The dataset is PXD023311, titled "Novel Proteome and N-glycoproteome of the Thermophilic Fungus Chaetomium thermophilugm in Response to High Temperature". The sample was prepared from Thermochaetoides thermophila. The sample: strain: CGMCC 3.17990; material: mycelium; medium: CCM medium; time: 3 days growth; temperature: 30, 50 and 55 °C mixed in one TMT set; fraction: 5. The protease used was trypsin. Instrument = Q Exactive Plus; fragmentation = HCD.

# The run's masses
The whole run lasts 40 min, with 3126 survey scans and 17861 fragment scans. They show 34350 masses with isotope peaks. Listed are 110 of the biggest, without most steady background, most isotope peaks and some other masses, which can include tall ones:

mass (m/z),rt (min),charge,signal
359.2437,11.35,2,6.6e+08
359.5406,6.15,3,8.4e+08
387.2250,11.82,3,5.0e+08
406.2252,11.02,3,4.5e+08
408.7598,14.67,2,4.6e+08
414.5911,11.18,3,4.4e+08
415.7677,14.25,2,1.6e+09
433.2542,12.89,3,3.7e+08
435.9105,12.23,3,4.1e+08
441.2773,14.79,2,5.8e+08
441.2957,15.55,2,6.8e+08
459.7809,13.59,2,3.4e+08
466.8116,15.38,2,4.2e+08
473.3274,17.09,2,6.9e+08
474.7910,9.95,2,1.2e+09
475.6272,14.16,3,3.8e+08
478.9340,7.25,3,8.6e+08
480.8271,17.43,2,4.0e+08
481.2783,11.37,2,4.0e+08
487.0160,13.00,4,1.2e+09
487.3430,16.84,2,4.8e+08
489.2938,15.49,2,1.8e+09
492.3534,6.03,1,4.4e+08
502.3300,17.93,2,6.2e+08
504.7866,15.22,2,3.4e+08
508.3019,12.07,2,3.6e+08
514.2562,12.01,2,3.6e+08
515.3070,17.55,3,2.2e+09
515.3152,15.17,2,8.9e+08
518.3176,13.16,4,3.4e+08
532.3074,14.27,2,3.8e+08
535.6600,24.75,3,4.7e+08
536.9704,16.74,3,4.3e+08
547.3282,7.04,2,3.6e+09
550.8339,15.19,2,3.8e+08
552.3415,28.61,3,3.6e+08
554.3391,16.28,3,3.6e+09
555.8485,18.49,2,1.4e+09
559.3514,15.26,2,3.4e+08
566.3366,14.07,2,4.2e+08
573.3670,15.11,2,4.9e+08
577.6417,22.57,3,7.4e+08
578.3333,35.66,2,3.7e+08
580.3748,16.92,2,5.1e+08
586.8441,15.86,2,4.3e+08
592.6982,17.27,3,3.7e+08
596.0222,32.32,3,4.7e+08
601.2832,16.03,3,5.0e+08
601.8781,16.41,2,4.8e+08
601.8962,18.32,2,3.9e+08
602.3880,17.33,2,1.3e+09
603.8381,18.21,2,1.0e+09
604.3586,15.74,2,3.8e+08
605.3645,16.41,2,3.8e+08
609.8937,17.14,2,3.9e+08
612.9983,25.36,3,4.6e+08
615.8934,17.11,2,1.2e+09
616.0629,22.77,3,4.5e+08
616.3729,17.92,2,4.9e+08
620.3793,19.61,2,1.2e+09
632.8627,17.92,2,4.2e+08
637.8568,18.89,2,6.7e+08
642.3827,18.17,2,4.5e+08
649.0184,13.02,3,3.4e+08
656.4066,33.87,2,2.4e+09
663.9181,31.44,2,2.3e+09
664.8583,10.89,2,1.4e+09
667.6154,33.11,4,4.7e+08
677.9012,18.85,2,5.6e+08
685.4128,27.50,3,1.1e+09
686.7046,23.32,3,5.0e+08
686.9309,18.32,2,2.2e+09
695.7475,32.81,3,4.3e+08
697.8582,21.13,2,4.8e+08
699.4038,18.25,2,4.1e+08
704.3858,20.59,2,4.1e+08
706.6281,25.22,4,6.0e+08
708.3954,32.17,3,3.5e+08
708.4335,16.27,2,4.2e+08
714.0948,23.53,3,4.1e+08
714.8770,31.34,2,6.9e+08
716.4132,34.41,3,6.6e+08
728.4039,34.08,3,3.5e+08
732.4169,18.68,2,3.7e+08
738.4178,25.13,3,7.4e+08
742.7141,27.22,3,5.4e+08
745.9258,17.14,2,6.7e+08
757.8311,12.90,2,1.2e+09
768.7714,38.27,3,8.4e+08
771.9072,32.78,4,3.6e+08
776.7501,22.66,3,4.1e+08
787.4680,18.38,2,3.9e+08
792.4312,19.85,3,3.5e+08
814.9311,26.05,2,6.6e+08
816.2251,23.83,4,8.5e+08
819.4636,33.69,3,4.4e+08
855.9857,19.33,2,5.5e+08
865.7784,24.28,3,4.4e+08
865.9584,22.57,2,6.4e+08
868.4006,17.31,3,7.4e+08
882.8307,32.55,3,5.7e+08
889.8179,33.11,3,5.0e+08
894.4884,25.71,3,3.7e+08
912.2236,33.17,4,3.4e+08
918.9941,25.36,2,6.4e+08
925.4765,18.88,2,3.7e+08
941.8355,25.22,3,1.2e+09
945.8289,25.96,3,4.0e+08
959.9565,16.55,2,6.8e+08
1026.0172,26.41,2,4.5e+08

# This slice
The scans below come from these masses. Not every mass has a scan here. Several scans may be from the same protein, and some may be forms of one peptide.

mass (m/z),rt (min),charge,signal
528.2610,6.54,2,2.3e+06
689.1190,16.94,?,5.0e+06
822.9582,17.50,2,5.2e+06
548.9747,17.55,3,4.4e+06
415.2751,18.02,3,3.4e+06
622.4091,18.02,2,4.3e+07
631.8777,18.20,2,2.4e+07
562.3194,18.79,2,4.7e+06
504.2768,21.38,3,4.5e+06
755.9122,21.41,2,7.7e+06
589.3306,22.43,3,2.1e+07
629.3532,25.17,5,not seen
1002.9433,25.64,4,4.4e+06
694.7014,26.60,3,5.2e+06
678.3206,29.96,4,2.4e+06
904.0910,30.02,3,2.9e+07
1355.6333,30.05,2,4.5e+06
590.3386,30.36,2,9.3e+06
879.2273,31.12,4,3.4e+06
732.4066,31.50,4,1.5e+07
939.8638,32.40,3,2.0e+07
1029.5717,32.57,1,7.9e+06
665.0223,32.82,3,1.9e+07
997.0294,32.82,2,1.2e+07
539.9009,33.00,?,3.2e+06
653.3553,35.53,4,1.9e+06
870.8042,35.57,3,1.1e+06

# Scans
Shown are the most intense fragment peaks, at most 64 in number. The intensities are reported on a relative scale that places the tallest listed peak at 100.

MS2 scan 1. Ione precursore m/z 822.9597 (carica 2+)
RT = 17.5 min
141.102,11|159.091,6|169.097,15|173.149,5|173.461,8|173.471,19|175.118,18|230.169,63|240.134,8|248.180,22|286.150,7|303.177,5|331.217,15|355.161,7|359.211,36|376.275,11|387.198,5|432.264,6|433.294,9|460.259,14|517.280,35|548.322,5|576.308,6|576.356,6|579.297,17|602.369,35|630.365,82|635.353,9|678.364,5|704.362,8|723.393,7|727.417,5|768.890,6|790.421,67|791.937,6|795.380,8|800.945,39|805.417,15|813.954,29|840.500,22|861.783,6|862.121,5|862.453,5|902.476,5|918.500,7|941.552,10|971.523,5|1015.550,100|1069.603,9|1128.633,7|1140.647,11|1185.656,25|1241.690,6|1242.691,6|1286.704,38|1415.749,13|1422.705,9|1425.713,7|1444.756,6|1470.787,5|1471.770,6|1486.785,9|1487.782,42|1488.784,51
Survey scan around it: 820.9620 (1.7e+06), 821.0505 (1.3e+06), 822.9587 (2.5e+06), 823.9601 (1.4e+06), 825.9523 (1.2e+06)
Interpretation: [TMT6plex]-ETGLPLTQATTQR - very strong, 99%
Source protein: Letm1 RBD domain-containing protein (CTHT_0073430, G0SHU7, Chaetomium thermophilum)
Fragment assignments:
175.118: y1
230.169: intact tag
286.150: y2-17
303.177: y2
331.217: a1
359.211: b1
387.198: y3-17
432.264: a2
460.259: b2
517.280: b3
576.308: y5
602.369: a4
630.365: b4
704.362: y6
727.417: b5
805.417: y7
813.954: prec-18(2+)
840.500: b6
918.500: y8
941.552: b7
1015.550: y9
1069.603: b8
1128.633: y10
1140.647: b9
1185.656: y11
1241.690: b10
1242.691: b10 iso1
1286.704: y12
1470.787: b12

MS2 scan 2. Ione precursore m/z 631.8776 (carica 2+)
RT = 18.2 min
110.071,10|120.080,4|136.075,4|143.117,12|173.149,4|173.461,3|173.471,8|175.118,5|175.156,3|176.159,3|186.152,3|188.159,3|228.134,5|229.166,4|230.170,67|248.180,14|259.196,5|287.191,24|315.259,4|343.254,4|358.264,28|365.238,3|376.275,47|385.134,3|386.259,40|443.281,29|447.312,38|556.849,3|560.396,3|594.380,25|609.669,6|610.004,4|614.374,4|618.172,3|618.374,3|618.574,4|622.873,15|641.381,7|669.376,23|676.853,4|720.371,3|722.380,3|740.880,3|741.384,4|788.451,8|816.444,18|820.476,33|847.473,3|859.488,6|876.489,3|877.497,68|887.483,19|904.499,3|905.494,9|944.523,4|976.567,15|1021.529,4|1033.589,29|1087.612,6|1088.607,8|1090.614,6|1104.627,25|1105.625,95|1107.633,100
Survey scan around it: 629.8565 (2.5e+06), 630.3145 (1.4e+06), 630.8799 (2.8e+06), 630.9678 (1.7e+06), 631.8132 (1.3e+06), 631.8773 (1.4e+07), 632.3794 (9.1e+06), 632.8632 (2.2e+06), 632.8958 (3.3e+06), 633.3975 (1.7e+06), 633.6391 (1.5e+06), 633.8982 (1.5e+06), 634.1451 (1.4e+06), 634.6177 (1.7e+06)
Interpretation: [TMT6plex]-GVGPEFAK[TMT6plex] - very strong, 99%
Source protein: Glucosidase 2 subunit beta (CTHT_0046400, G0S9M2, Chaetomium thermophilum)
Fragment assignments:
120.080: immonium F
230.170: intact tag
259.196: a1
287.191: b1
358.264: a2
376.275: y1
386.259: b2
443.281: b3
447.312: y2
594.380: y3
622.873: prec-18(2+)
641.381: a5
669.376: b5
788.451: a6
816.444: b6
820.476: y5
859.488: y6-18
877.497: y6
887.483: b7
976.567: y7

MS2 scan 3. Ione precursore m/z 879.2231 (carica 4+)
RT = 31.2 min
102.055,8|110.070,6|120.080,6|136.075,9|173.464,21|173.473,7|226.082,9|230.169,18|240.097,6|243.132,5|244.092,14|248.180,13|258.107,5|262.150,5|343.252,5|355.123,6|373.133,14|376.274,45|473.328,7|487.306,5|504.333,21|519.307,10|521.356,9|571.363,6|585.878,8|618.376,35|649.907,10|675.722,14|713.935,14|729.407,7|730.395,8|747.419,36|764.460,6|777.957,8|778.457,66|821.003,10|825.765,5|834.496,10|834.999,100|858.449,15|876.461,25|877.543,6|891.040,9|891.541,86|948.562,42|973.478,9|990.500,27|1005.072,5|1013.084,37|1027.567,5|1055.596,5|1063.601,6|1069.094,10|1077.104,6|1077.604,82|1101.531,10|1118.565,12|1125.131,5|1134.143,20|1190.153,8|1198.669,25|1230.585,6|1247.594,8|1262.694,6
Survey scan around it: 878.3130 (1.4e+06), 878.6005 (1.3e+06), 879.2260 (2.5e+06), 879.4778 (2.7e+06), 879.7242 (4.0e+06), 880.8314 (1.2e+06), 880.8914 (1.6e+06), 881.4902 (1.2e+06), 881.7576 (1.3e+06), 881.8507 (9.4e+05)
Interpretation: [TMT6plex]-LEVIK[TMT6plex]EQQELINEELEQNEENQK[TMT6plex] - very strong, 99%
Source protein: Letm1 RBD domain-containing protein (CTHT_0073430, G0SHU7, Chaetomium thermophilum)
Fragment assignments:
102.055: immonium E
226.082: int. NE-18
230.169: intact tag
240.097: int. EQ-18
243.132: int. EL
244.092: int. NE
258.107: int. EQ
343.252: b1
355.123: int. NEE-18
373.133: int. NEE
376.274: y1
487.306: y2-17
504.333: y2
521.356: b5(2+)
571.363: b3
585.878: b6(2+)
618.376: y3
649.907: b7(2+)
713.935: b8(2+)
729.407: y4-18
730.395: y4-17
747.419: y4
778.457: b9(2+)
834.999: b10(2+)
858.449: y5-18
876.461: y5
891.541: b11(2+)
948.562: b12(2+)
973.478: y6-17
990.500: y6
1013.084: b13(2+)
1069.094: b14-17(2+)
1077.604: b14(2+)
1101.531: y7-17
1118.565: y7
1125.131: b15-18(2+)
1134.143: b15(2+)
1190.153: b16-17(2+)
1198.669: b16(2+)
1230.585: y8-17
1247.594: y8
1262.694: b17(2+)

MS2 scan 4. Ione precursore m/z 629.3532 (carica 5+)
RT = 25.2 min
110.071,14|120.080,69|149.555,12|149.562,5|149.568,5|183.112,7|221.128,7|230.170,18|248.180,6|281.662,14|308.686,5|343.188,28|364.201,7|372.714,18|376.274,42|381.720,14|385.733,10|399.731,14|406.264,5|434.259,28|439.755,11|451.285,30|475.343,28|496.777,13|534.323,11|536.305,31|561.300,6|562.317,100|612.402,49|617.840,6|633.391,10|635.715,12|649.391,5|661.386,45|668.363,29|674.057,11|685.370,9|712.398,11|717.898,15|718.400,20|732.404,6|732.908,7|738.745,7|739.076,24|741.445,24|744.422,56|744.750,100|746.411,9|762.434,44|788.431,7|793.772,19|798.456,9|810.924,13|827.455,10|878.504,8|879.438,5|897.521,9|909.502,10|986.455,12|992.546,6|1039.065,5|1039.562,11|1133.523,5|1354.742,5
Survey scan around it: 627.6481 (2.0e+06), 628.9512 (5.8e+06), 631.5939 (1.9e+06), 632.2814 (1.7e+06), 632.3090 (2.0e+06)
Interpretation: [TMT6plex]-GFQVTFPDDK[TMT6plex]IVTLENHEHVK[TMT6plex] with an M+2 precursor - very strong, 99%
Source protein: Inhibitor I9 domain-containing protein (CTHT_0030080, G0S3P0, Chaetomium thermophilum)
Fragment assignments:
110.071: immonium H
120.080: immonium F
230.170: intact tag
376.274: y1
406.264: a2
434.259: b2
439.755: y5(2+)
475.343: y2
496.777: y6(2+)
534.323: a3
561.300: y7(2+)
562.317: b3
612.402: y3
617.840: y8(2+)
633.391: a4
635.715: y12(3+)
661.386: b4
668.363: y9(2+)
674.057: y13(3+)
685.370: int. PDDK[TMT6plex]
712.398: y14(3+)
717.898: y10(2+)
718.400: y10(2+) iso1
741.445: y4
744.422: b5-18
744.750: y15(3+)
762.434: b5
788.431: b10-18(2+)
793.772: y16(3+)
798.456: int. PDDK[TMT6plex]I
827.455: y17(3+)
878.504: y5
897.521: int. PDDK[TMT6plex]IV
909.502: b6
992.546: y6

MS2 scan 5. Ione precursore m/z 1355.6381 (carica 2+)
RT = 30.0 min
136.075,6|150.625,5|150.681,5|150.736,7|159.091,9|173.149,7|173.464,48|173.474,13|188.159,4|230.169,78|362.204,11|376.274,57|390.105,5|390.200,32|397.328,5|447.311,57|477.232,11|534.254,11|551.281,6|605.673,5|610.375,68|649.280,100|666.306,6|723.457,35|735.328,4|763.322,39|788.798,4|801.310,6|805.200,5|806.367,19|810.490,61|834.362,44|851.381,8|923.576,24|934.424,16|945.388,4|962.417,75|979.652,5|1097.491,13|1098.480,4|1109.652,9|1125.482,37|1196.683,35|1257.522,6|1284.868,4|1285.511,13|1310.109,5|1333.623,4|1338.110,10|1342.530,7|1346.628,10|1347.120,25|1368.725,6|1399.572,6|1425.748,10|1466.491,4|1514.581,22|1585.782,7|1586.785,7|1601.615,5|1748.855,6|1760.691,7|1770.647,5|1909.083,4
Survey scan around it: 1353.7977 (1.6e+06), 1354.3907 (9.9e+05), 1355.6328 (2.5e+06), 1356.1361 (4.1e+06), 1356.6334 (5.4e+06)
Interpretation: [TMT6plex]-C[Carbamidomethyl]SGDNAQYC[Carbamidomethyl]GGDSWLSLYAK[TMT6plex] - very strong, 99%
Source protein: WSC domain-containing protein (CTHT_0037010, G0S7P0, Chaetomium thermophilum)
Fragment assignments:
136.075: immonium Y
159.091: immonium W
230.169: intact tag
362.204: a1
376.274: y1
390.105: int. C[Carbamidomethyl]GGD
390.200: b1
447.311: y2
477.232: b2
534.254: b3
610.375: y3
649.280: b4
723.457: y4
735.328: a5
763.322: b5
806.367: a6
810.490: y5
834.362: b6
923.576: y6
934.424: a7
945.388: b7-17
962.417: b7
1097.491: a8
1109.652: y7
1125.482: b8
1196.683: y8
1257.522: a9
1285.511: b9
1342.530: b10
1346.628: prec-18(2+)
1347.120: prec-17(2+)
1368.725: y10
1425.748: y11
1514.581: b12
1585.782: y12
1586.785: y12 iso1
1601.615: b13
1748.855: y13

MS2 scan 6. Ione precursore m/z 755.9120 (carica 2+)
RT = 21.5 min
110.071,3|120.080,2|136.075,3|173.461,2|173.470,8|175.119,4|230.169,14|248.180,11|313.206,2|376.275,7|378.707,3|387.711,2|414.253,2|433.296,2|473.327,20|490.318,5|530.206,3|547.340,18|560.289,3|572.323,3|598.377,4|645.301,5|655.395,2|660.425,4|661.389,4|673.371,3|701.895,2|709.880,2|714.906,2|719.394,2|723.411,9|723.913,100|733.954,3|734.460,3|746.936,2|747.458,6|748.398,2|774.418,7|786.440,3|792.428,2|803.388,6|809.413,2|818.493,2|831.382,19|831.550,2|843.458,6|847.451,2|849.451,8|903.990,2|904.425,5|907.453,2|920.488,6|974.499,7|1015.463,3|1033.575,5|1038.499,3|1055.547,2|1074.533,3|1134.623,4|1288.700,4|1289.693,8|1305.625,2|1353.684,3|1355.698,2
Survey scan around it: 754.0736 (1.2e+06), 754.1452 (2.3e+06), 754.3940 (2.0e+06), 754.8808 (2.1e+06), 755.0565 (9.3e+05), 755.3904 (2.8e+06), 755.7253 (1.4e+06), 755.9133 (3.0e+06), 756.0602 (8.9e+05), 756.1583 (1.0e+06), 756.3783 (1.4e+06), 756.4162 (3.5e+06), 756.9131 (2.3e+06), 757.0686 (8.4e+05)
Interpretation: [TMT6plex]-M[Oxidation]TLAGMGMPK[TMT6plex] - very strong, 99%
Source protein: DnaJ homolog 1, mitochondrial (CTHT_0030270, G0S3Q7, Chaetomium thermophilum)
Fragment assignments:
230.169: intact tag
376.275: y1
414.253: b2-64
473.327: y2
598.377: b4-64
655.395: b5-64
661.389: y4
719.394: b5
723.913: prec-64(2+)
786.440: b6-64
792.428: y5
843.458: b7-64
849.451: y6
907.453: b7
920.488: y7
974.499: b8-64
1033.575: y8
1038.499: b8
1134.623: y9

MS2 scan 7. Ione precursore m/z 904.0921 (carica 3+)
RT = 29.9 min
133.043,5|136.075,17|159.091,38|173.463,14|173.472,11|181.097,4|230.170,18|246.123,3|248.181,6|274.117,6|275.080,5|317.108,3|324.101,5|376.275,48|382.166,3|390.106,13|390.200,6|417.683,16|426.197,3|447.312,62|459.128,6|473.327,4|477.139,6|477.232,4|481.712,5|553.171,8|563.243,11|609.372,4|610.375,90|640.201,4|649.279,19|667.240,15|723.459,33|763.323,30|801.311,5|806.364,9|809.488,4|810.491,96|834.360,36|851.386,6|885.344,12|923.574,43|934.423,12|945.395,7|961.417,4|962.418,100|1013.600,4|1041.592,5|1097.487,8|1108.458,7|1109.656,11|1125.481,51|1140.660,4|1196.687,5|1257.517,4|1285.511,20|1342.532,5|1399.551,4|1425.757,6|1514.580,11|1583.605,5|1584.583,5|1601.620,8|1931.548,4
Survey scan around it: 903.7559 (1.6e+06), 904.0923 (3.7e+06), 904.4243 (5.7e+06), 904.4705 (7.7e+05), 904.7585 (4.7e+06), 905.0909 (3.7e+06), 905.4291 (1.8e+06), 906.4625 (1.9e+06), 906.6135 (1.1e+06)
Same neutral mass as scan 5, at another charge and at about the same time. Shared peaks include scan 5's y2, y3, y4, y5, y6, y7, y8 and y11.
Interpretation: [TMT6plex]-C[Carbamidomethyl]SGDNAQYC[Carbamidomethyl]GGDSWLSLYAK[TMT6plex] - very strong, 99%
Source protein: WSC domain-containing protein (CTHT_0037010, G0S7P0, Chaetomium thermophilum)
Fragment assignments:
133.043: immonium C(cam)
136.075: immonium Y
159.091: immonium W
230.170: intact tag
246.123: int. SW-28
274.117: int. SW
275.080: int. C[Carbamidomethyl]GG
317.108: int. GGDS
324.101: int. YC[Carbamidomethyl]
376.275: y1
390.106: int. C[Carbamidomethyl]GGD
390.200: b1
447.312: y2
477.232: b2
610.375: y3
649.279: b4
723.459: y4
763.323: b5
806.364: a6
810.491: y5
834.360: b6
923.574: y6
934.423: a7
945.395: b7-17
962.418: b7
1097.487: a8
1108.458: b8-17
1109.656: y7
1125.481: b8
1196.687: y8
1257.517: a9
1285.511: b9
1342.532: b10
1399.551: b11
1425.757: y11
1514.580: b12
1583.605: b13-18
1584.583: b13-17
1601.620: b13

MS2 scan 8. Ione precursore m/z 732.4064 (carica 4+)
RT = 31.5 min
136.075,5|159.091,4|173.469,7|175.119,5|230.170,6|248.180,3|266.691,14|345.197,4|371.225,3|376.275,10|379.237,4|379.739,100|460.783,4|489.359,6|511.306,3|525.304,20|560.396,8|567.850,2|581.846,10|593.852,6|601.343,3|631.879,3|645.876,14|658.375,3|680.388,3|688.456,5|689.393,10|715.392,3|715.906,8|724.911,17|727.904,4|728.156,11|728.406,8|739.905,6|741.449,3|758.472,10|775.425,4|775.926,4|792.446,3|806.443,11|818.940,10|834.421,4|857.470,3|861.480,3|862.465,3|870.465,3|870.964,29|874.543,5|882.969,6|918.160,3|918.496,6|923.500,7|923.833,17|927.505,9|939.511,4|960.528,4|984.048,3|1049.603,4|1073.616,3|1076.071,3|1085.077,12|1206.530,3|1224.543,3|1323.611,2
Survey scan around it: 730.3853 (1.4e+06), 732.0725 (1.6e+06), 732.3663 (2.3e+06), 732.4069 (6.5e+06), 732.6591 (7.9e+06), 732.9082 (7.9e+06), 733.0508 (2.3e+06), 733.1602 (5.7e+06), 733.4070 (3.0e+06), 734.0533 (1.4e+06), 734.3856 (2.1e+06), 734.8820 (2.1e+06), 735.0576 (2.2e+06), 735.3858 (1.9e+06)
Interpretation: [TMT6plex]-DK[TMT6plex]FAEIQSAYEILSDPEK[TMT6plex]R - very strong, 99%
Source protein: DnaJ homolog 1, mitochondrial (CTHT_0030270, G0S3Q7, Chaetomium thermophilum)
Fragment assignments:
136.075: immonium Y
175.119: y1
230.170: intact tag
266.691: y2(2+)
345.197: b1
371.225: y4-17(2+)
379.739: y4(2+)
460.783: b4(2+)
525.304: b5(2+)
581.846: b6(2+)
593.852: y8(2+)
645.876: b7(2+)
658.375: y9(2+)
680.388: b8-18(2+)
689.393: b8(2+)
715.906: b9-18(2+)
724.911: b9(2+)
727.904: prec-18(4+)
728.156: prec-17(4+)
728.406: prec-17(4+) iso1
739.905: y10(2+)
741.449: y4-17
758.472: y4
775.425: y11(2+)
775.926: y11(2+) iso1
806.443: b10(2+)
818.940: y12(2+)
861.480: y18(3+)
870.964: b11(2+)
882.969: y13(2+)
918.496: b12-18(2+)
927.505: b12(2+)
939.511: y14(2+)
960.528: y6
984.048: b13(2+)
1049.603: b5
1073.616: y7
1076.071: b15-18(2+)
1085.077: b15(2+)

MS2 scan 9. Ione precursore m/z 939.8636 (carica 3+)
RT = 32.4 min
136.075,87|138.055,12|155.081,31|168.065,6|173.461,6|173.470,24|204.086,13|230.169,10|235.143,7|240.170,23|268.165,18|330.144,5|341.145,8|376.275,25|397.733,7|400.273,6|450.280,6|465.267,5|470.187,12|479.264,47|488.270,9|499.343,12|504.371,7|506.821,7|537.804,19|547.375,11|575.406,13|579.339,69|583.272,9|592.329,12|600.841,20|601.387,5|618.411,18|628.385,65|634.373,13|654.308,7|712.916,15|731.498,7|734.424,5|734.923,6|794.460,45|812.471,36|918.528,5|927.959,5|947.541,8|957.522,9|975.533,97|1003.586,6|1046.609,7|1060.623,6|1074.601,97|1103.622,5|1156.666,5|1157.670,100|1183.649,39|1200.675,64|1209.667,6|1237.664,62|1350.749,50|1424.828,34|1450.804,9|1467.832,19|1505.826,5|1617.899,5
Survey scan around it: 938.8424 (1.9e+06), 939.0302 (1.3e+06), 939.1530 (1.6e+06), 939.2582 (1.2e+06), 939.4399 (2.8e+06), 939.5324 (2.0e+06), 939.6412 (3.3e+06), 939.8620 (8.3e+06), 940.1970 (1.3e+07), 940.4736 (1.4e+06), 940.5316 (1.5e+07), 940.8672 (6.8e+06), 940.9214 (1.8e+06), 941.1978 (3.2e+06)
Interpretation: none found

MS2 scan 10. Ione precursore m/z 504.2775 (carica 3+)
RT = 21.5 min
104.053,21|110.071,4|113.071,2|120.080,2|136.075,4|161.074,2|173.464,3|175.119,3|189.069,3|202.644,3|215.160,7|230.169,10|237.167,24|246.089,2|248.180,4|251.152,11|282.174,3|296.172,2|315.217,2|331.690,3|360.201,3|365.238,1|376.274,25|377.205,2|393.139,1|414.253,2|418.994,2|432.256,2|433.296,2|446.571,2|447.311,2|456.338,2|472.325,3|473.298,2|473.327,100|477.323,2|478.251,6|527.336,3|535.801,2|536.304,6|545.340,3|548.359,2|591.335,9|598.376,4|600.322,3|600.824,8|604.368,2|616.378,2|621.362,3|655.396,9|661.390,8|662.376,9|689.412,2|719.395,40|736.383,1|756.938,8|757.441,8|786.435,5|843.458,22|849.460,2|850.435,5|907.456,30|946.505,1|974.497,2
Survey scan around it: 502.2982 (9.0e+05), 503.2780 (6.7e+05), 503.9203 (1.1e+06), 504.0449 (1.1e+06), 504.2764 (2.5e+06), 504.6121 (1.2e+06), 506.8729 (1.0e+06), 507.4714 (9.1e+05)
The same neutral mass as scan 6, at another charge and at about the same time. Shared peaks include that scan's b5, b7, y1, y2 and y4.
Interpretation: [TMT6plex]-M[Oxidation]TLAGMGMPK[TMT6plex] - very strong, 99%
Source protein: DnaJ homolog 1, mitochondrial (CTHT_0030270, G0S3Q7, Chaetomium thermophilum)
Fragment assignments:
104.053: immonium M
161.074: int. GM-28
189.069: int. GM
230.169: intact tag
237.167: y2(2+)
246.089: int. GMG
376.274: y1
377.205: b1
414.253: b2-64
473.327: y2
478.251: b2
527.336: b3-64
591.335: b3
598.376: b4-64
604.368: y3
655.396: b5-64
661.390: y4
662.376: b4
719.395: b5
786.435: b6-64
843.458: b7-64
850.435: b6
907.456: b7
974.497: b8-64

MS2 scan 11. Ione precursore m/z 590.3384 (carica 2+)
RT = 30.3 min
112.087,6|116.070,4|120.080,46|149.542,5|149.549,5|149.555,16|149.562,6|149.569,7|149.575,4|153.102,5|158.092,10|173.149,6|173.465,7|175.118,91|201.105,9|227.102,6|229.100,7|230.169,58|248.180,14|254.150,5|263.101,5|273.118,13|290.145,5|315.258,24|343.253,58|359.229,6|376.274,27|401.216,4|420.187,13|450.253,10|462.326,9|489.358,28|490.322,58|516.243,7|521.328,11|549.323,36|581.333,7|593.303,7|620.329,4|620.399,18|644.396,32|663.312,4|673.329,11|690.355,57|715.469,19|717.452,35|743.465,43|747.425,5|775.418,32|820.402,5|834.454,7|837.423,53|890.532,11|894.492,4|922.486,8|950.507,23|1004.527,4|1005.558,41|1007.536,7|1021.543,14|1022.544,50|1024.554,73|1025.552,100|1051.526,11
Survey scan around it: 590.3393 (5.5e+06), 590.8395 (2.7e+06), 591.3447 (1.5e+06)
Interpretation: [TMT6plex]-LFPGVFDR - very strong, 99%
Source protein: GPI ethanolamine phosphate transferase 2 (CTHT_0070300, G0SHK1, Chaetomium thermophilum)
Fragment assignments:
112.087: immonium R-17
120.080: immonium F
158.092: y1-17
175.118: y1
230.169: intact tag
254.150: int. PGV
263.101: int. FD
273.118: y2-17
290.145: y2
315.258: a1
343.253: b1
401.216: int. FPGV
420.187: y3-17
462.326: a2
490.322: b2
516.243: int. PGVFD
581.333: prec-18(2+)
593.303: y5
644.396: b4
673.329: y6-17
690.355: y6
715.469: a5
743.465: b5
820.402: y7-17
837.423: y7
890.532: b6
1005.558: b7

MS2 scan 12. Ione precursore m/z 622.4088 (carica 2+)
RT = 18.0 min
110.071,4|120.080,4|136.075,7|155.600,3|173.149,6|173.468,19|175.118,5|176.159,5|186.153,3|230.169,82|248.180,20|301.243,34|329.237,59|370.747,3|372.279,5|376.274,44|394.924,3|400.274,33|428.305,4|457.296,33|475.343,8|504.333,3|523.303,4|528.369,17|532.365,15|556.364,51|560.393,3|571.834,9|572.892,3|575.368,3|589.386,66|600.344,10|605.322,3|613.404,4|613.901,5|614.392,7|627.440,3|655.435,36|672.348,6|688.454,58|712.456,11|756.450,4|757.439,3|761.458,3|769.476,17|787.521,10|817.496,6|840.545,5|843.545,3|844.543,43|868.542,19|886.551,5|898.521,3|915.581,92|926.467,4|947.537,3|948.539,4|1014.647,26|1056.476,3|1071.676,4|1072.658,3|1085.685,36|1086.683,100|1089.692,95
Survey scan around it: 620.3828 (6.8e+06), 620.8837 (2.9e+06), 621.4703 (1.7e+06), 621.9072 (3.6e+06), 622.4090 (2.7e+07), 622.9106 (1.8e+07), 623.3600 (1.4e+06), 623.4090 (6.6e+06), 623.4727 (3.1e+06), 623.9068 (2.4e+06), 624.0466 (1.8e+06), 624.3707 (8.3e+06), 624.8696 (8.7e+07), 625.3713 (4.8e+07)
Interpretation: [TMT6plex]-VAGVVGGVK[TMT6plex] - very strong, 99%
Source protein: Nucleoporin NUP49 (NUP49, G0S4X2, Chaetomium thermophilum)
Fragment assignments:
230.169: intact tag
301.243: a1
329.237: b1
372.279: a2
376.274: y1
400.274: b2
457.296: b3
475.343: y2
528.369: a4
532.365: y3
556.364: b4
589.386: y4
613.404: prec-18(2+)
613.901: prec-17(2+)
627.440: a5
655.435: b5
688.454: y5
712.456: b6
769.476: b7
787.521: y6
840.545: a8
844.543: y7
868.542: b8
915.581: y8

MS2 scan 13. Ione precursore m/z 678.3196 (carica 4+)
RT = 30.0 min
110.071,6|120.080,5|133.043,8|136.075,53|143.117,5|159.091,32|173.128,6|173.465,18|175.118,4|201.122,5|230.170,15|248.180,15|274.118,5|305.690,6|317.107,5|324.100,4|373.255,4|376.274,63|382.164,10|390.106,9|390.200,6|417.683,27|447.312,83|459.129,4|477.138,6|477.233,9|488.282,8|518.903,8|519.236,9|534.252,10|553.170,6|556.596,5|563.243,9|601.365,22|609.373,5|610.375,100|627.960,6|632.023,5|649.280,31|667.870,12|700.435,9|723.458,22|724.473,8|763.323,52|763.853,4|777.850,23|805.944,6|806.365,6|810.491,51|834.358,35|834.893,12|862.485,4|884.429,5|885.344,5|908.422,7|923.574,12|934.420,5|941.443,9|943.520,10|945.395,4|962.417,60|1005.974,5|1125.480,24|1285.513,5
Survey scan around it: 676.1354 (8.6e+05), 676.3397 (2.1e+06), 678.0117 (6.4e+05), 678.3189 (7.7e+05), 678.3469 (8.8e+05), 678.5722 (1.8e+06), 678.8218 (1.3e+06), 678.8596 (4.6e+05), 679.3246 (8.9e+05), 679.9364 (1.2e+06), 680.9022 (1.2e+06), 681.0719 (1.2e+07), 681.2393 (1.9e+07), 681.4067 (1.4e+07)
Same neutral mass as scan 7, in a different charge state and at about the same time. The peaks in common include scan 7's b8, b9, y1, y2, y3, y4, y5 and y6.
Interpretation: [TMT6plex]-C[Carbamidomethyl]SGDNAQYC[Carbamidomethyl]GGDSWLSLYAK[TMT6plex] - very strong, 99%
Source protein: WSC domain-containing protein (CTHT_0037010, G0S7P0, Chaetomium thermophilum)
Fragment assignments:
133.043: immonium C(cam)
136.075: immonium Y
159.091: immonium W
173.128: int. LS-28
201.122: int. LS
230.170: intact tag
274.118: int. SW
305.690: y3(2+)
317.107: int. GGDS
324.100: int. YC[Carbamidomethyl]
376.274: y1
390.106: int. C[Carbamidomethyl]GGD
390.200: b1
447.312: y2
477.233: b2
534.252: b3
610.375: y3
649.280: b4
723.458: y4
763.323: b5
806.365: a6
810.491: y5
834.358: b6
923.574: y6
934.420: a7
945.395: b7-17
962.417: b7
1125.480: b8
1285.513: b9

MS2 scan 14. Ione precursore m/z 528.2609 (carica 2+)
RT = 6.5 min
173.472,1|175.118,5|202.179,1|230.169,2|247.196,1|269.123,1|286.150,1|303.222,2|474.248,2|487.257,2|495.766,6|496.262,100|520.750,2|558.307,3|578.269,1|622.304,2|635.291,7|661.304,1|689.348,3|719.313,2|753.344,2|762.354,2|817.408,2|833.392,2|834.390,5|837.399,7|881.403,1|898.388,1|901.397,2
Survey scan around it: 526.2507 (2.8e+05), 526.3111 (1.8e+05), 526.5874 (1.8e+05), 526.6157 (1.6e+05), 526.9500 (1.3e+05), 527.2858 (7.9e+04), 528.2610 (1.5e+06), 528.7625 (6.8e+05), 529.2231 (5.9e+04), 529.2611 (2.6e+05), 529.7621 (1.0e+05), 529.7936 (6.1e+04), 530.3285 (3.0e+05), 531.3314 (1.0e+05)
Interpretation: [TMT6plex]-TM[Oxidation]GSMQR - strong, 90%
Source protein: NADH-ubiquinone oxidoreductase chain 1 (CTHT_m000470, G1DJA6, Chaetomium thermophilum)
Fragment assignments:
175.118: y1
230.169: intact tag
286.150: y2-17
303.222: a1
496.262: prec-64(2+)
558.307: b4-64
578.269: y5
622.304: b4
661.304: y6-64
689.348: b5-64
753.344: b5
817.408: b6-64
881.403: b6

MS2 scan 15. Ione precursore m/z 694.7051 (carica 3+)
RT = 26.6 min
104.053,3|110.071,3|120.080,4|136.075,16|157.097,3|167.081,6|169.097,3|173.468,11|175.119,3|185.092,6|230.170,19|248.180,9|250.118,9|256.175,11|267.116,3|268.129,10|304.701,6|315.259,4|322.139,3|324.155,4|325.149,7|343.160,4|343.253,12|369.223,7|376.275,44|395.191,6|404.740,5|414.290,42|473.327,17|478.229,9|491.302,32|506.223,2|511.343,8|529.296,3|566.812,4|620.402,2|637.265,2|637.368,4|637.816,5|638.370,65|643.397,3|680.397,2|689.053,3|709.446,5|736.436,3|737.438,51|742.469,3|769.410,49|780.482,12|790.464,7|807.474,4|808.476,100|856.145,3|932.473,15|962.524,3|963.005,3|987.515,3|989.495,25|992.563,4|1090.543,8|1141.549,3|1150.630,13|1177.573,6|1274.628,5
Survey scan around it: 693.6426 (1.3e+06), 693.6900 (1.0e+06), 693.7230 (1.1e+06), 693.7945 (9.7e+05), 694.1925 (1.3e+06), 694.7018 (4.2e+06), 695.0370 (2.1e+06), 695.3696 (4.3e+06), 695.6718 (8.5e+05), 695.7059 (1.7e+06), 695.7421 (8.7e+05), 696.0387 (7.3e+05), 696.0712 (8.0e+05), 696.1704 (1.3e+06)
Interpretation: [TMT6plex]-IAPPEAPSTGYMFDK[TMT6plex] - very strong, 99%
Source protein: Poly [ADP-ribose] polymerase (CTHT_0050720, G0SD40, Chaetomium thermophilum)
Fragment assignments:
104.053: immonium M
120.080: immonium F
136.075: immonium Y
157.097: int. PS-28
167.081: int. PS-18
169.097: int. AP
185.092: int. PS
230.170: intact tag
315.259: a1
322.139: int. TGY
324.155: int. PPE
343.160: int. PSTG
343.253: b1
376.275: y1
395.191: int. APPE
414.290: b2
491.302: y2
506.223: int. PSTGY
511.343: b3
637.265: int. PSTGYM
637.816: y9(2+)
638.370: y3
709.446: a5
737.438: b5
769.410: y4
780.482: a6
790.464: b6-18
808.476: b6
932.473: y5
989.495: y6
992.563: b8
1090.543: y7
1150.630: b10
1177.573: y8
1274.628: y9

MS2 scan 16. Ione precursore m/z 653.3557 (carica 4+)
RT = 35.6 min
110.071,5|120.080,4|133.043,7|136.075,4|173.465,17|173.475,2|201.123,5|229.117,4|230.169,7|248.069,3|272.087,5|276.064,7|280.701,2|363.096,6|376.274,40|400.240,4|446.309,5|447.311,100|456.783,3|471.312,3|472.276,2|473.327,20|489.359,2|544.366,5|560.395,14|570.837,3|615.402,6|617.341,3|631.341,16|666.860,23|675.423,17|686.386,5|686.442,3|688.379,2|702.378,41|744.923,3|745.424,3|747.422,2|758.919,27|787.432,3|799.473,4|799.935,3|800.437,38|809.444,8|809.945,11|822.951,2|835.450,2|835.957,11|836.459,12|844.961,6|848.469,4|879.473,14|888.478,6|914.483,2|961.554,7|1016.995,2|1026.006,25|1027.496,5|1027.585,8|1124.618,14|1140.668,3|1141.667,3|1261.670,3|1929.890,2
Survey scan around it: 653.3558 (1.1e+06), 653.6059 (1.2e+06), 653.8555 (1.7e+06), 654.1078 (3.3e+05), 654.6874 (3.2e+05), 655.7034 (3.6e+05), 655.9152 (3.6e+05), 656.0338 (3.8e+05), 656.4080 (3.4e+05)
Interpretation: [TMT6plex]-QIFETIYHAALTASC[Carbamidomethyl]DIAK[TMT6plex] - very strong, 99%
Source protein: Ribonucleoside-diphosphate reductase (CTHT_0007080, G0RYL1, Chaetomium thermophilum)
Fragment assignments:
110.071: immonium H
120.080: immonium F
133.043: immonium C(cam)
136.075: immonium Y
201.123: int. DI-28
229.117: int. DI
230.169: intact tag
248.069: int. SC[Carbamidomethyl]
276.064: int. C[Carbamidomethyl]D
280.701: y3(2+)
363.096: int. SC[Carbamidomethyl]D
376.274: y1
447.311: y2
471.312: b2
560.395: y3
631.341: b8(2+)
666.860: b9(2+)
675.423: y4
702.378: b10(2+)
747.422: b4
758.919: b11(2+)
800.437: b12-18(2+)
809.444: b12(2+)
809.945: b12(2+) iso1
835.450: y5
835.957: b13-18(2+)
836.459: b13-18(2+) iso1
844.961: b13(2+)
848.469: b5
879.473: b14-18(2+)
888.478: b14(2+)
961.554: b6
1016.995: b16-18(2+)
1026.006: b16(2+)
1124.618: b7
1261.670: b8

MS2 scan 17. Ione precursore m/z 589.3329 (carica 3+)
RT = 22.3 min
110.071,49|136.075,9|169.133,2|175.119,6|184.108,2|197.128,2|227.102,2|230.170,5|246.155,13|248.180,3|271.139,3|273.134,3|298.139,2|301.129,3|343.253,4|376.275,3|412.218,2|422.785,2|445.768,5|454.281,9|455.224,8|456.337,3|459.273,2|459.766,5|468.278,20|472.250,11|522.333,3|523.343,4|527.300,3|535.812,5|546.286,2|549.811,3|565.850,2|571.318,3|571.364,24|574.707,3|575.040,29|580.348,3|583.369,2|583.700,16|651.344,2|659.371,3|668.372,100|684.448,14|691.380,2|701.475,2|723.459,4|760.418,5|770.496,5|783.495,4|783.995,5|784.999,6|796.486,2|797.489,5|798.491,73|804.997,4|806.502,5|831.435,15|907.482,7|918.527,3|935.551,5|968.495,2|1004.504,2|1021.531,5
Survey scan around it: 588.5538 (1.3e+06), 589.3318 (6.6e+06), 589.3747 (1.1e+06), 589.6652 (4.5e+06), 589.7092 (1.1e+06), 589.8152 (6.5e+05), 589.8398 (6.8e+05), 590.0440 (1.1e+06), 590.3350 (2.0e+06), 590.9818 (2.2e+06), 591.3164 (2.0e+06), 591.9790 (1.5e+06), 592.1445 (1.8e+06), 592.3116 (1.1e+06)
Interpretation: [TMT6plex]-IIDINHYPVPEAR - very strong, 99%
Source protein: Ribonucleoside-diphosphate reductase (CTHT_0007080, G0RYL1, Chaetomium thermophilum)
Fragment assignments:
110.071: immonium H
136.075: immonium Y
169.133: int. PV-28
175.119: y1
197.128: int. PV
227.102: int. PE
230.170: intact tag
246.155: y2
273.134: int. HY-28
298.139: int. PEA
301.129: int. HY
343.253: b1
455.224: y4-17
456.337: b2
459.273: b6-18(2+)
459.766: b6-17(2+)
468.278: b6(2+)
472.250: y4
549.811: b7(2+)
571.318: y5
571.364: b3
651.344: y6-17
668.372: y6
684.448: b4
770.496: a5
798.491: b5
831.435: y7
918.527: b6-17
935.551: b6
968.495: y8

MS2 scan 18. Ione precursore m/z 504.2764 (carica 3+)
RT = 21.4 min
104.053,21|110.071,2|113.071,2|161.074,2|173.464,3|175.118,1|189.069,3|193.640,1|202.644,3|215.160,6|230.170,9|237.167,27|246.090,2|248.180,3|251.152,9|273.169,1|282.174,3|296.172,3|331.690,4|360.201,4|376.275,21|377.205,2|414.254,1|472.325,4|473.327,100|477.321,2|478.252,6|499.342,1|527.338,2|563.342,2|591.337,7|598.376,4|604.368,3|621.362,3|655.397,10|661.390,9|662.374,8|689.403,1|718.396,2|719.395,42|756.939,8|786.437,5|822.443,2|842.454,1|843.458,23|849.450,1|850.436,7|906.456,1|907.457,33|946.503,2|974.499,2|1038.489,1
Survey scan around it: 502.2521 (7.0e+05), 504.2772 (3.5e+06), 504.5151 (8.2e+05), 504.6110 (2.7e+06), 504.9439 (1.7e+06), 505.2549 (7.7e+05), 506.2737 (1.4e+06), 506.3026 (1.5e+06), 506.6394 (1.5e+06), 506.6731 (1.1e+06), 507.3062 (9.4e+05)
The same neutral mass as scan 6, at another charge and at about the same time. The peaks in common include scan 6's b5, b7, b8, y1, y2, y4 and y6.
Interpretation: [TMT6plex]-M[Oxidation]TLAGMGMPK[TMT6plex] - very strong, 99%
Source protein: DnaJ homolog 1, mitochondrial (CTHT_0030270, G0S3Q7, Chaetomium thermophilum)
Fragment assignments:
104.053: immonium M
161.074: int. GM-28
189.069: int. GM
230.170: intact tag
237.167: y2(2+)
246.090: int. GMG
376.275: y1
377.205: b1
414.254: b2-64
473.327: y2
478.252: b2
527.338: b3-64
563.342: a3
591.337: b3
598.376: b4-64
604.368: y3
655.397: b5-64
661.390: y4
662.374: b4
719.395: b5
786.437: b6-64
822.443: a6
843.458: b7-64
849.450: y6
850.436: b6
907.457: b7
974.499: b8-64
1038.489: b8

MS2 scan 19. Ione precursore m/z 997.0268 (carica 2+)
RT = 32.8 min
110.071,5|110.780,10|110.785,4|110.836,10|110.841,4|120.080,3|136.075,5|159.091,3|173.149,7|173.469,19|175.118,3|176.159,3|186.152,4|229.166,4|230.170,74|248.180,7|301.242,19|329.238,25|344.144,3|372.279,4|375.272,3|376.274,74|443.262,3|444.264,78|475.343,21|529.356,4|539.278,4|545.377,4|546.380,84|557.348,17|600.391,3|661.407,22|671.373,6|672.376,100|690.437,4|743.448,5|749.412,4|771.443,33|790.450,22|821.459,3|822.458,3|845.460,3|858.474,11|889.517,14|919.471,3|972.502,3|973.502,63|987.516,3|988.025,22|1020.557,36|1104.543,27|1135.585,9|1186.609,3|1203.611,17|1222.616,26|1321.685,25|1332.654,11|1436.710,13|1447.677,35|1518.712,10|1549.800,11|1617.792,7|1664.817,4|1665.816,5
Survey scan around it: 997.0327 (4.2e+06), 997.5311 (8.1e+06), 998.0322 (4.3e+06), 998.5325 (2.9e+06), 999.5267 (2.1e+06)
Interpretation: [TMT6plex]-VDIDVSDMVEDAVK[TMT6plex] - very strong, 99%
Source protein: Integral membrane protein (CTHT_0071310, G0SFL8, Chaetomium thermophilum)
Fragment assignments:
230.170: intact tag
301.242: a1
329.238: b1
344.144: int. DID
376.274: y1
444.264: b2
475.343: y2
529.356: a3
546.380: y3
557.348: b3
661.407: y4
672.376: b4
743.448: a5
771.443: b5
790.450: y5
858.474: b6
889.517: y6
973.502: b7
988.025: prec-18(2+)
1020.557: y7
1104.543: b8
1135.585: y8
1203.611: b9
1222.616: y9
1321.685: y10
1332.654: b10
1436.710: y11
1447.677: b11
1518.712: b12
1549.800: y12
1617.792: b13
1664.817: y13
1665.816: y13 iso1

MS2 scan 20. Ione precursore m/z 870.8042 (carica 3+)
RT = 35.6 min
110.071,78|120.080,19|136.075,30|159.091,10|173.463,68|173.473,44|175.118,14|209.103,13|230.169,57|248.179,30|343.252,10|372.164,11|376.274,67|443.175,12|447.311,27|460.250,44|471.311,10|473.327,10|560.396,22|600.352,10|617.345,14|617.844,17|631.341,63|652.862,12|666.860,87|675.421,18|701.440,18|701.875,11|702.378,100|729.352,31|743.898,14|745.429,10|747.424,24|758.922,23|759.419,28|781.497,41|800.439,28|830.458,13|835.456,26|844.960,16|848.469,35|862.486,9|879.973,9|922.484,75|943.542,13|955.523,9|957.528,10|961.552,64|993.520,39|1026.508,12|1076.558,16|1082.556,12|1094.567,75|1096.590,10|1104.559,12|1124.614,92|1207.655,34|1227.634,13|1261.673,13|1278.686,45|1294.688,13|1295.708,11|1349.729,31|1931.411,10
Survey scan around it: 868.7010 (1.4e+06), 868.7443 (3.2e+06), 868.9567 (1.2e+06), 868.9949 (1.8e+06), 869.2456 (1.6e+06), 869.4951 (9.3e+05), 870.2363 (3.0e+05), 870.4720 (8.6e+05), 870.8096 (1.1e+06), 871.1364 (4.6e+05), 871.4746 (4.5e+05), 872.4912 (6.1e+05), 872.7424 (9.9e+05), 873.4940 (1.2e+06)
Same neutral mass as scan 16, at another charge and at about the same time. Shared peaks include that scan's b10(2+), b11(2+), b13(2+), y1, y2, y3, y4 and y5.
Interpretation: [TMT6plex]-QIFETIYHAALTASC[Carbamidomethyl]DIAK[TMT6plex] - strong, 90%; or [TMT6plex]-IQFETIYHAALTASC[Carbamidomethyl]DIAK[TMT6plex] - very weak, 10%
These differ by one swap of neighbours.
Source protein: Ribonucleoside-diphosphate reductase (CTHT_0007080, G0RYL1, Chaetomium thermophilum)
Fragment assignments under the best match:
110.071: immonium H
120.080: immonium F
136.075: immonium Y
209.103: int. HA
230.169: intact tag
372.164: int. YHA
376.274: y1
447.311: y2
471.311: b2
560.396: y3
631.341: b8(2+)
666.860: b9(2+)
675.421: y4
702.378: b10(2+)
743.898: y12(2+)
747.424: b4
758.922: b11(2+)
759.419: b11(2+) iso1
800.439: b12-18(2+)
830.458: b5-18
835.456: y5
844.960: b13(2+)
848.469: b5
879.973: b14-17(2+)
922.484: y6
943.542: b6-18
961.552: b6
993.520: y7
1076.558: y8-18
1082.556: b17(2+)
1094.567: y8
1124.614: b7
1207.655: y9
1261.673: b8
1278.686: y10
1349.729: y11

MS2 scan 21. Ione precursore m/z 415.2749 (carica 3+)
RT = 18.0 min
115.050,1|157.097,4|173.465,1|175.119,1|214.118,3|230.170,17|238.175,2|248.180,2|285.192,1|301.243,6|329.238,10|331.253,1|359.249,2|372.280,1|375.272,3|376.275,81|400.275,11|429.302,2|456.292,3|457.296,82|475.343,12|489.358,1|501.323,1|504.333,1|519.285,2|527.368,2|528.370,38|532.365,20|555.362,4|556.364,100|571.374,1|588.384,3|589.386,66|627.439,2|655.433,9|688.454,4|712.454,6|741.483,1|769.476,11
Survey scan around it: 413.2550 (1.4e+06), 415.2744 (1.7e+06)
Same neutral mass as scan 12, at another charge and at about the same time. Recurring here: scan 12's b5, b6, b7, y1, y2, y3, y4 and y5.
Interpretation: [TMT6plex]-VAGVVGGVK[TMT6plex] - very strong, 99%
Source protein: Nucleoporin NUP49 (NUP49, G0S4X2, Chaetomium thermophilum)
Fragment assignments:
115.050: int. GG
157.097: int. GV
214.118: int. VGG
230.170: intact tag
238.175: y2(2+)
301.243: a1
329.238: b1
359.249: y1-17
372.280: a2
376.275: y1
400.275: b2
429.302: a3
457.296: b3
475.343: y2
528.370: a4
532.365: y3
556.364: b4
571.374: y4-18
589.386: y4
627.439: a5
655.433: b5
688.454: y5
712.454: b6
741.483: a7
769.476: b7

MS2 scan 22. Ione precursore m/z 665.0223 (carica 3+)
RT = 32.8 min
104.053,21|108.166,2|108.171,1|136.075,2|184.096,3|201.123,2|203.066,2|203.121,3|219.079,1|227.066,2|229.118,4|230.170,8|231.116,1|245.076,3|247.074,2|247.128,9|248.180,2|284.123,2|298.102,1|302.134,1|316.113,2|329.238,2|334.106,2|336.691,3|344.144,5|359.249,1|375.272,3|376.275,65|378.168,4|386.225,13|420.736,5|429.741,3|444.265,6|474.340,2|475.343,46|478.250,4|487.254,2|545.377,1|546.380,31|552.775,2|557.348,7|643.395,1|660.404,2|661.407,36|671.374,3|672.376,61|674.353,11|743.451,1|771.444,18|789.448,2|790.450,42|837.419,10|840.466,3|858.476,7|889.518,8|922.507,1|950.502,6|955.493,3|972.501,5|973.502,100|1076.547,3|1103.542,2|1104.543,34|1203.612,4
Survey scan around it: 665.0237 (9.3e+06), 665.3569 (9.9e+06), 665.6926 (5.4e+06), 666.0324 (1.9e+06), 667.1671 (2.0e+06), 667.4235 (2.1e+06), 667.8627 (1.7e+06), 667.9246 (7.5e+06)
The same neutral mass as scan 19, in a different charge state and at about the same time. The peaks in common include scan 19's b8, b9, y1, y2, y3, y4, y5 and y6.
Interpretation: [TMT6plex]-VDIDVSDMVEDAVK[TMT6plex] - very strong, 99%
Source protein: Integral membrane protein (CTHT_0071310, G0SFL8, Chaetomium thermophilum)
Fragment assignments:
104.053: immonium M
201.123: int. DI-28
203.066: int. SD
203.121: int. MV-28
219.079: int. DM-28
227.066: int. ED-18
229.118: int. DI
230.170: intact tag
231.116: int. MV
245.076: int. ED
247.074: int. DM
284.123: int. DVS-18
298.102: int. EDA-18
302.134: int. DVS
316.113: int. EDA
329.238: b1
334.106: int. SDM
344.144: int. DID
359.249: y1-17
376.275: y1
444.265: b2
475.343: y2
546.380: y3
557.348: b3
643.395: y4-18
661.407: y4
672.376: b4
743.451: a5
771.444: b5
790.450: y5
840.466: b6-18
858.476: b6
889.518: y6
955.493: b7-18
973.502: b7
1076.547: a8
1104.543: b8
1203.612: b9

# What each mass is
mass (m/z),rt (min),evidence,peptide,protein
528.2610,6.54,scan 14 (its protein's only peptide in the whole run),[TMT6plex]-TM[Oxidation]GSMQR,NADH-ubiquinone oxidoreductase chain 1 (G1DJA6) (rests on one peptide)
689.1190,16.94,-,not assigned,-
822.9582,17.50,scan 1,[TMT6plex]-ETGLPLTQATTQR,Letm1 RBD domain-containing protein (G0SHU7)
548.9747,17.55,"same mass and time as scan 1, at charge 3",[TMT6plex]-ETGLPLTQATTQR,Letm1 RBD domain-containing protein (G0SHU7)
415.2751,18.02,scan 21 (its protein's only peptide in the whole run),[TMT6plex]-VAGVVGGVK[TMT6plex],NUP49 (rests on one peptide)
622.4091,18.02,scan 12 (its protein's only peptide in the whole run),[TMT6plex]-VAGVVGGVK[TMT6plex],NUP49 (rests on one peptide)
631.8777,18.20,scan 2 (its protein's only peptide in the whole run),[TMT6plex]-GVGPEFAK[TMT6plex],Glucosidase 2 subunit beta (G0S9M2) (rests on one peptide)
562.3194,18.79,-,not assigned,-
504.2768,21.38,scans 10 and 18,[TMT6plex]-M[Oxidation]TLAGMGMPK[TMT6plex],"DnaJ homolog 1, mitochondrial (G0S3Q7)"
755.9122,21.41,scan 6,[TMT6plex]-M[Oxidation]TLAGMGMPK[TMT6plex],"DnaJ homolog 1, mitochondrial (G0S3Q7)"
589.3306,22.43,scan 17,[TMT6plex]-IIDINHYPVPEAR,Ribonucleoside-diphosphate reductase (G0RYL1)
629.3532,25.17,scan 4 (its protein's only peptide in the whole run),[TMT6plex]-GFQVTFPDDK[TMT6plex]IVTLENHEHVK[TMT6plex] with an M+2 precursor,Inhibitor I9 domain-containing protein (G0S3P0) (rests on one peptide)
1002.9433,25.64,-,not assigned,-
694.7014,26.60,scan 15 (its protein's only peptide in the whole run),[TMT6plex]-IAPPEAPSTGYMFDK[TMT6plex],Poly [ADP-ribose] polymerase (G0SD40) (rests on one peptide)
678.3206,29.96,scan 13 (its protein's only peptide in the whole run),[TMT6plex]-C[Carbamidomethyl]SGDNAQYC[Carbamidomethyl]GGDSWLSLYAK[TMT6plex],WSC domain-containing protein (G0S7P0) (rests on one peptide)
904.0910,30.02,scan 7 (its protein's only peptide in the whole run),[TMT6plex]-C[Carbamidomethyl]SGDNAQYC[Carbamidomethyl]GGDSWLSLYAK[TMT6plex],WSC domain-containing protein (G0S7P0) (rests on one peptide)
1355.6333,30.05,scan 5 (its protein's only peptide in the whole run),[TMT6plex]-C[Carbamidomethyl]SGDNAQYC[Carbamidomethyl]GGDSWLSLYAK[TMT6plex],WSC domain-containing protein (G0S7P0) (rests on one peptide)
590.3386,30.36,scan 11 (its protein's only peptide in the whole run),[TMT6plex]-LFPGVFDR,GPI ethanolamine phosphate transferase 2 (G0SHK1) (rests on one peptide)
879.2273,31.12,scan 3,[TMT6plex]-LEVIK[TMT6plex]EQQELINEELEQNEENQK[TMT6plex],Letm1 RBD domain-containing protein (G0SHU7)
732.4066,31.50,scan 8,[TMT6plex]-DK[TMT6plex]FAEIQSAYEILSDPEK[TMT6plex]R,"DnaJ homolog 1, mitochondrial (G0S3Q7)"
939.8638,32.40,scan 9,not assigned,-
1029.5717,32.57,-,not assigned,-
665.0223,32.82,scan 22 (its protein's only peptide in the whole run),[TMT6plex]-VDIDVSDMVEDAVK[TMT6plex],Integral membrane protein (G0SFL8) (rests on one peptide)
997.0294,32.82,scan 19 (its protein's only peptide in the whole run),[TMT6plex]-VDIDVSDMVEDAVK[TMT6plex],Integral membrane protein (G0SFL8) (rests on one peptide)
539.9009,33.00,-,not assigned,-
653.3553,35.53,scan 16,[TMT6plex]-QIFETIYHAALTASC[Carbamidomethyl]DIAK[TMT6plex],Ribonucleoside-diphosphate reductase (G0RYL1)
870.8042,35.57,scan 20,[TMT6plex]-QIFETIYHAALTASC[Carbamidomethyl]DIAK[TMT6plex],Ribonucleoside-diphosphate reductase (G0RYL1)

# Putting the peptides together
- Scans 1 and 3: 2 peptides of Letm1 RBD domain-containing protein (CTHT_0073430, G0SHU7, Chaetomium thermophilum). These scans cover residues 279-291 and 483-505 of its 572 residues.
- Scans 6, 8, 10 and 18: 2 peptides of DnaJ homolog 1, mitochondrial (CTHT_0030270, G0S3Q7, Chaetomium thermophilum). These scans cover residues 79-97 and 373-382 of its 490 residues.
- Scans 16, 17 and 20: 2 peptides of Ribonucleoside-diphosphate reductase (CTHT_0007080, G0RYL1, Chaetomium thermophilum). These scans cover residues 481-493 and 531-549 of its 910 residues.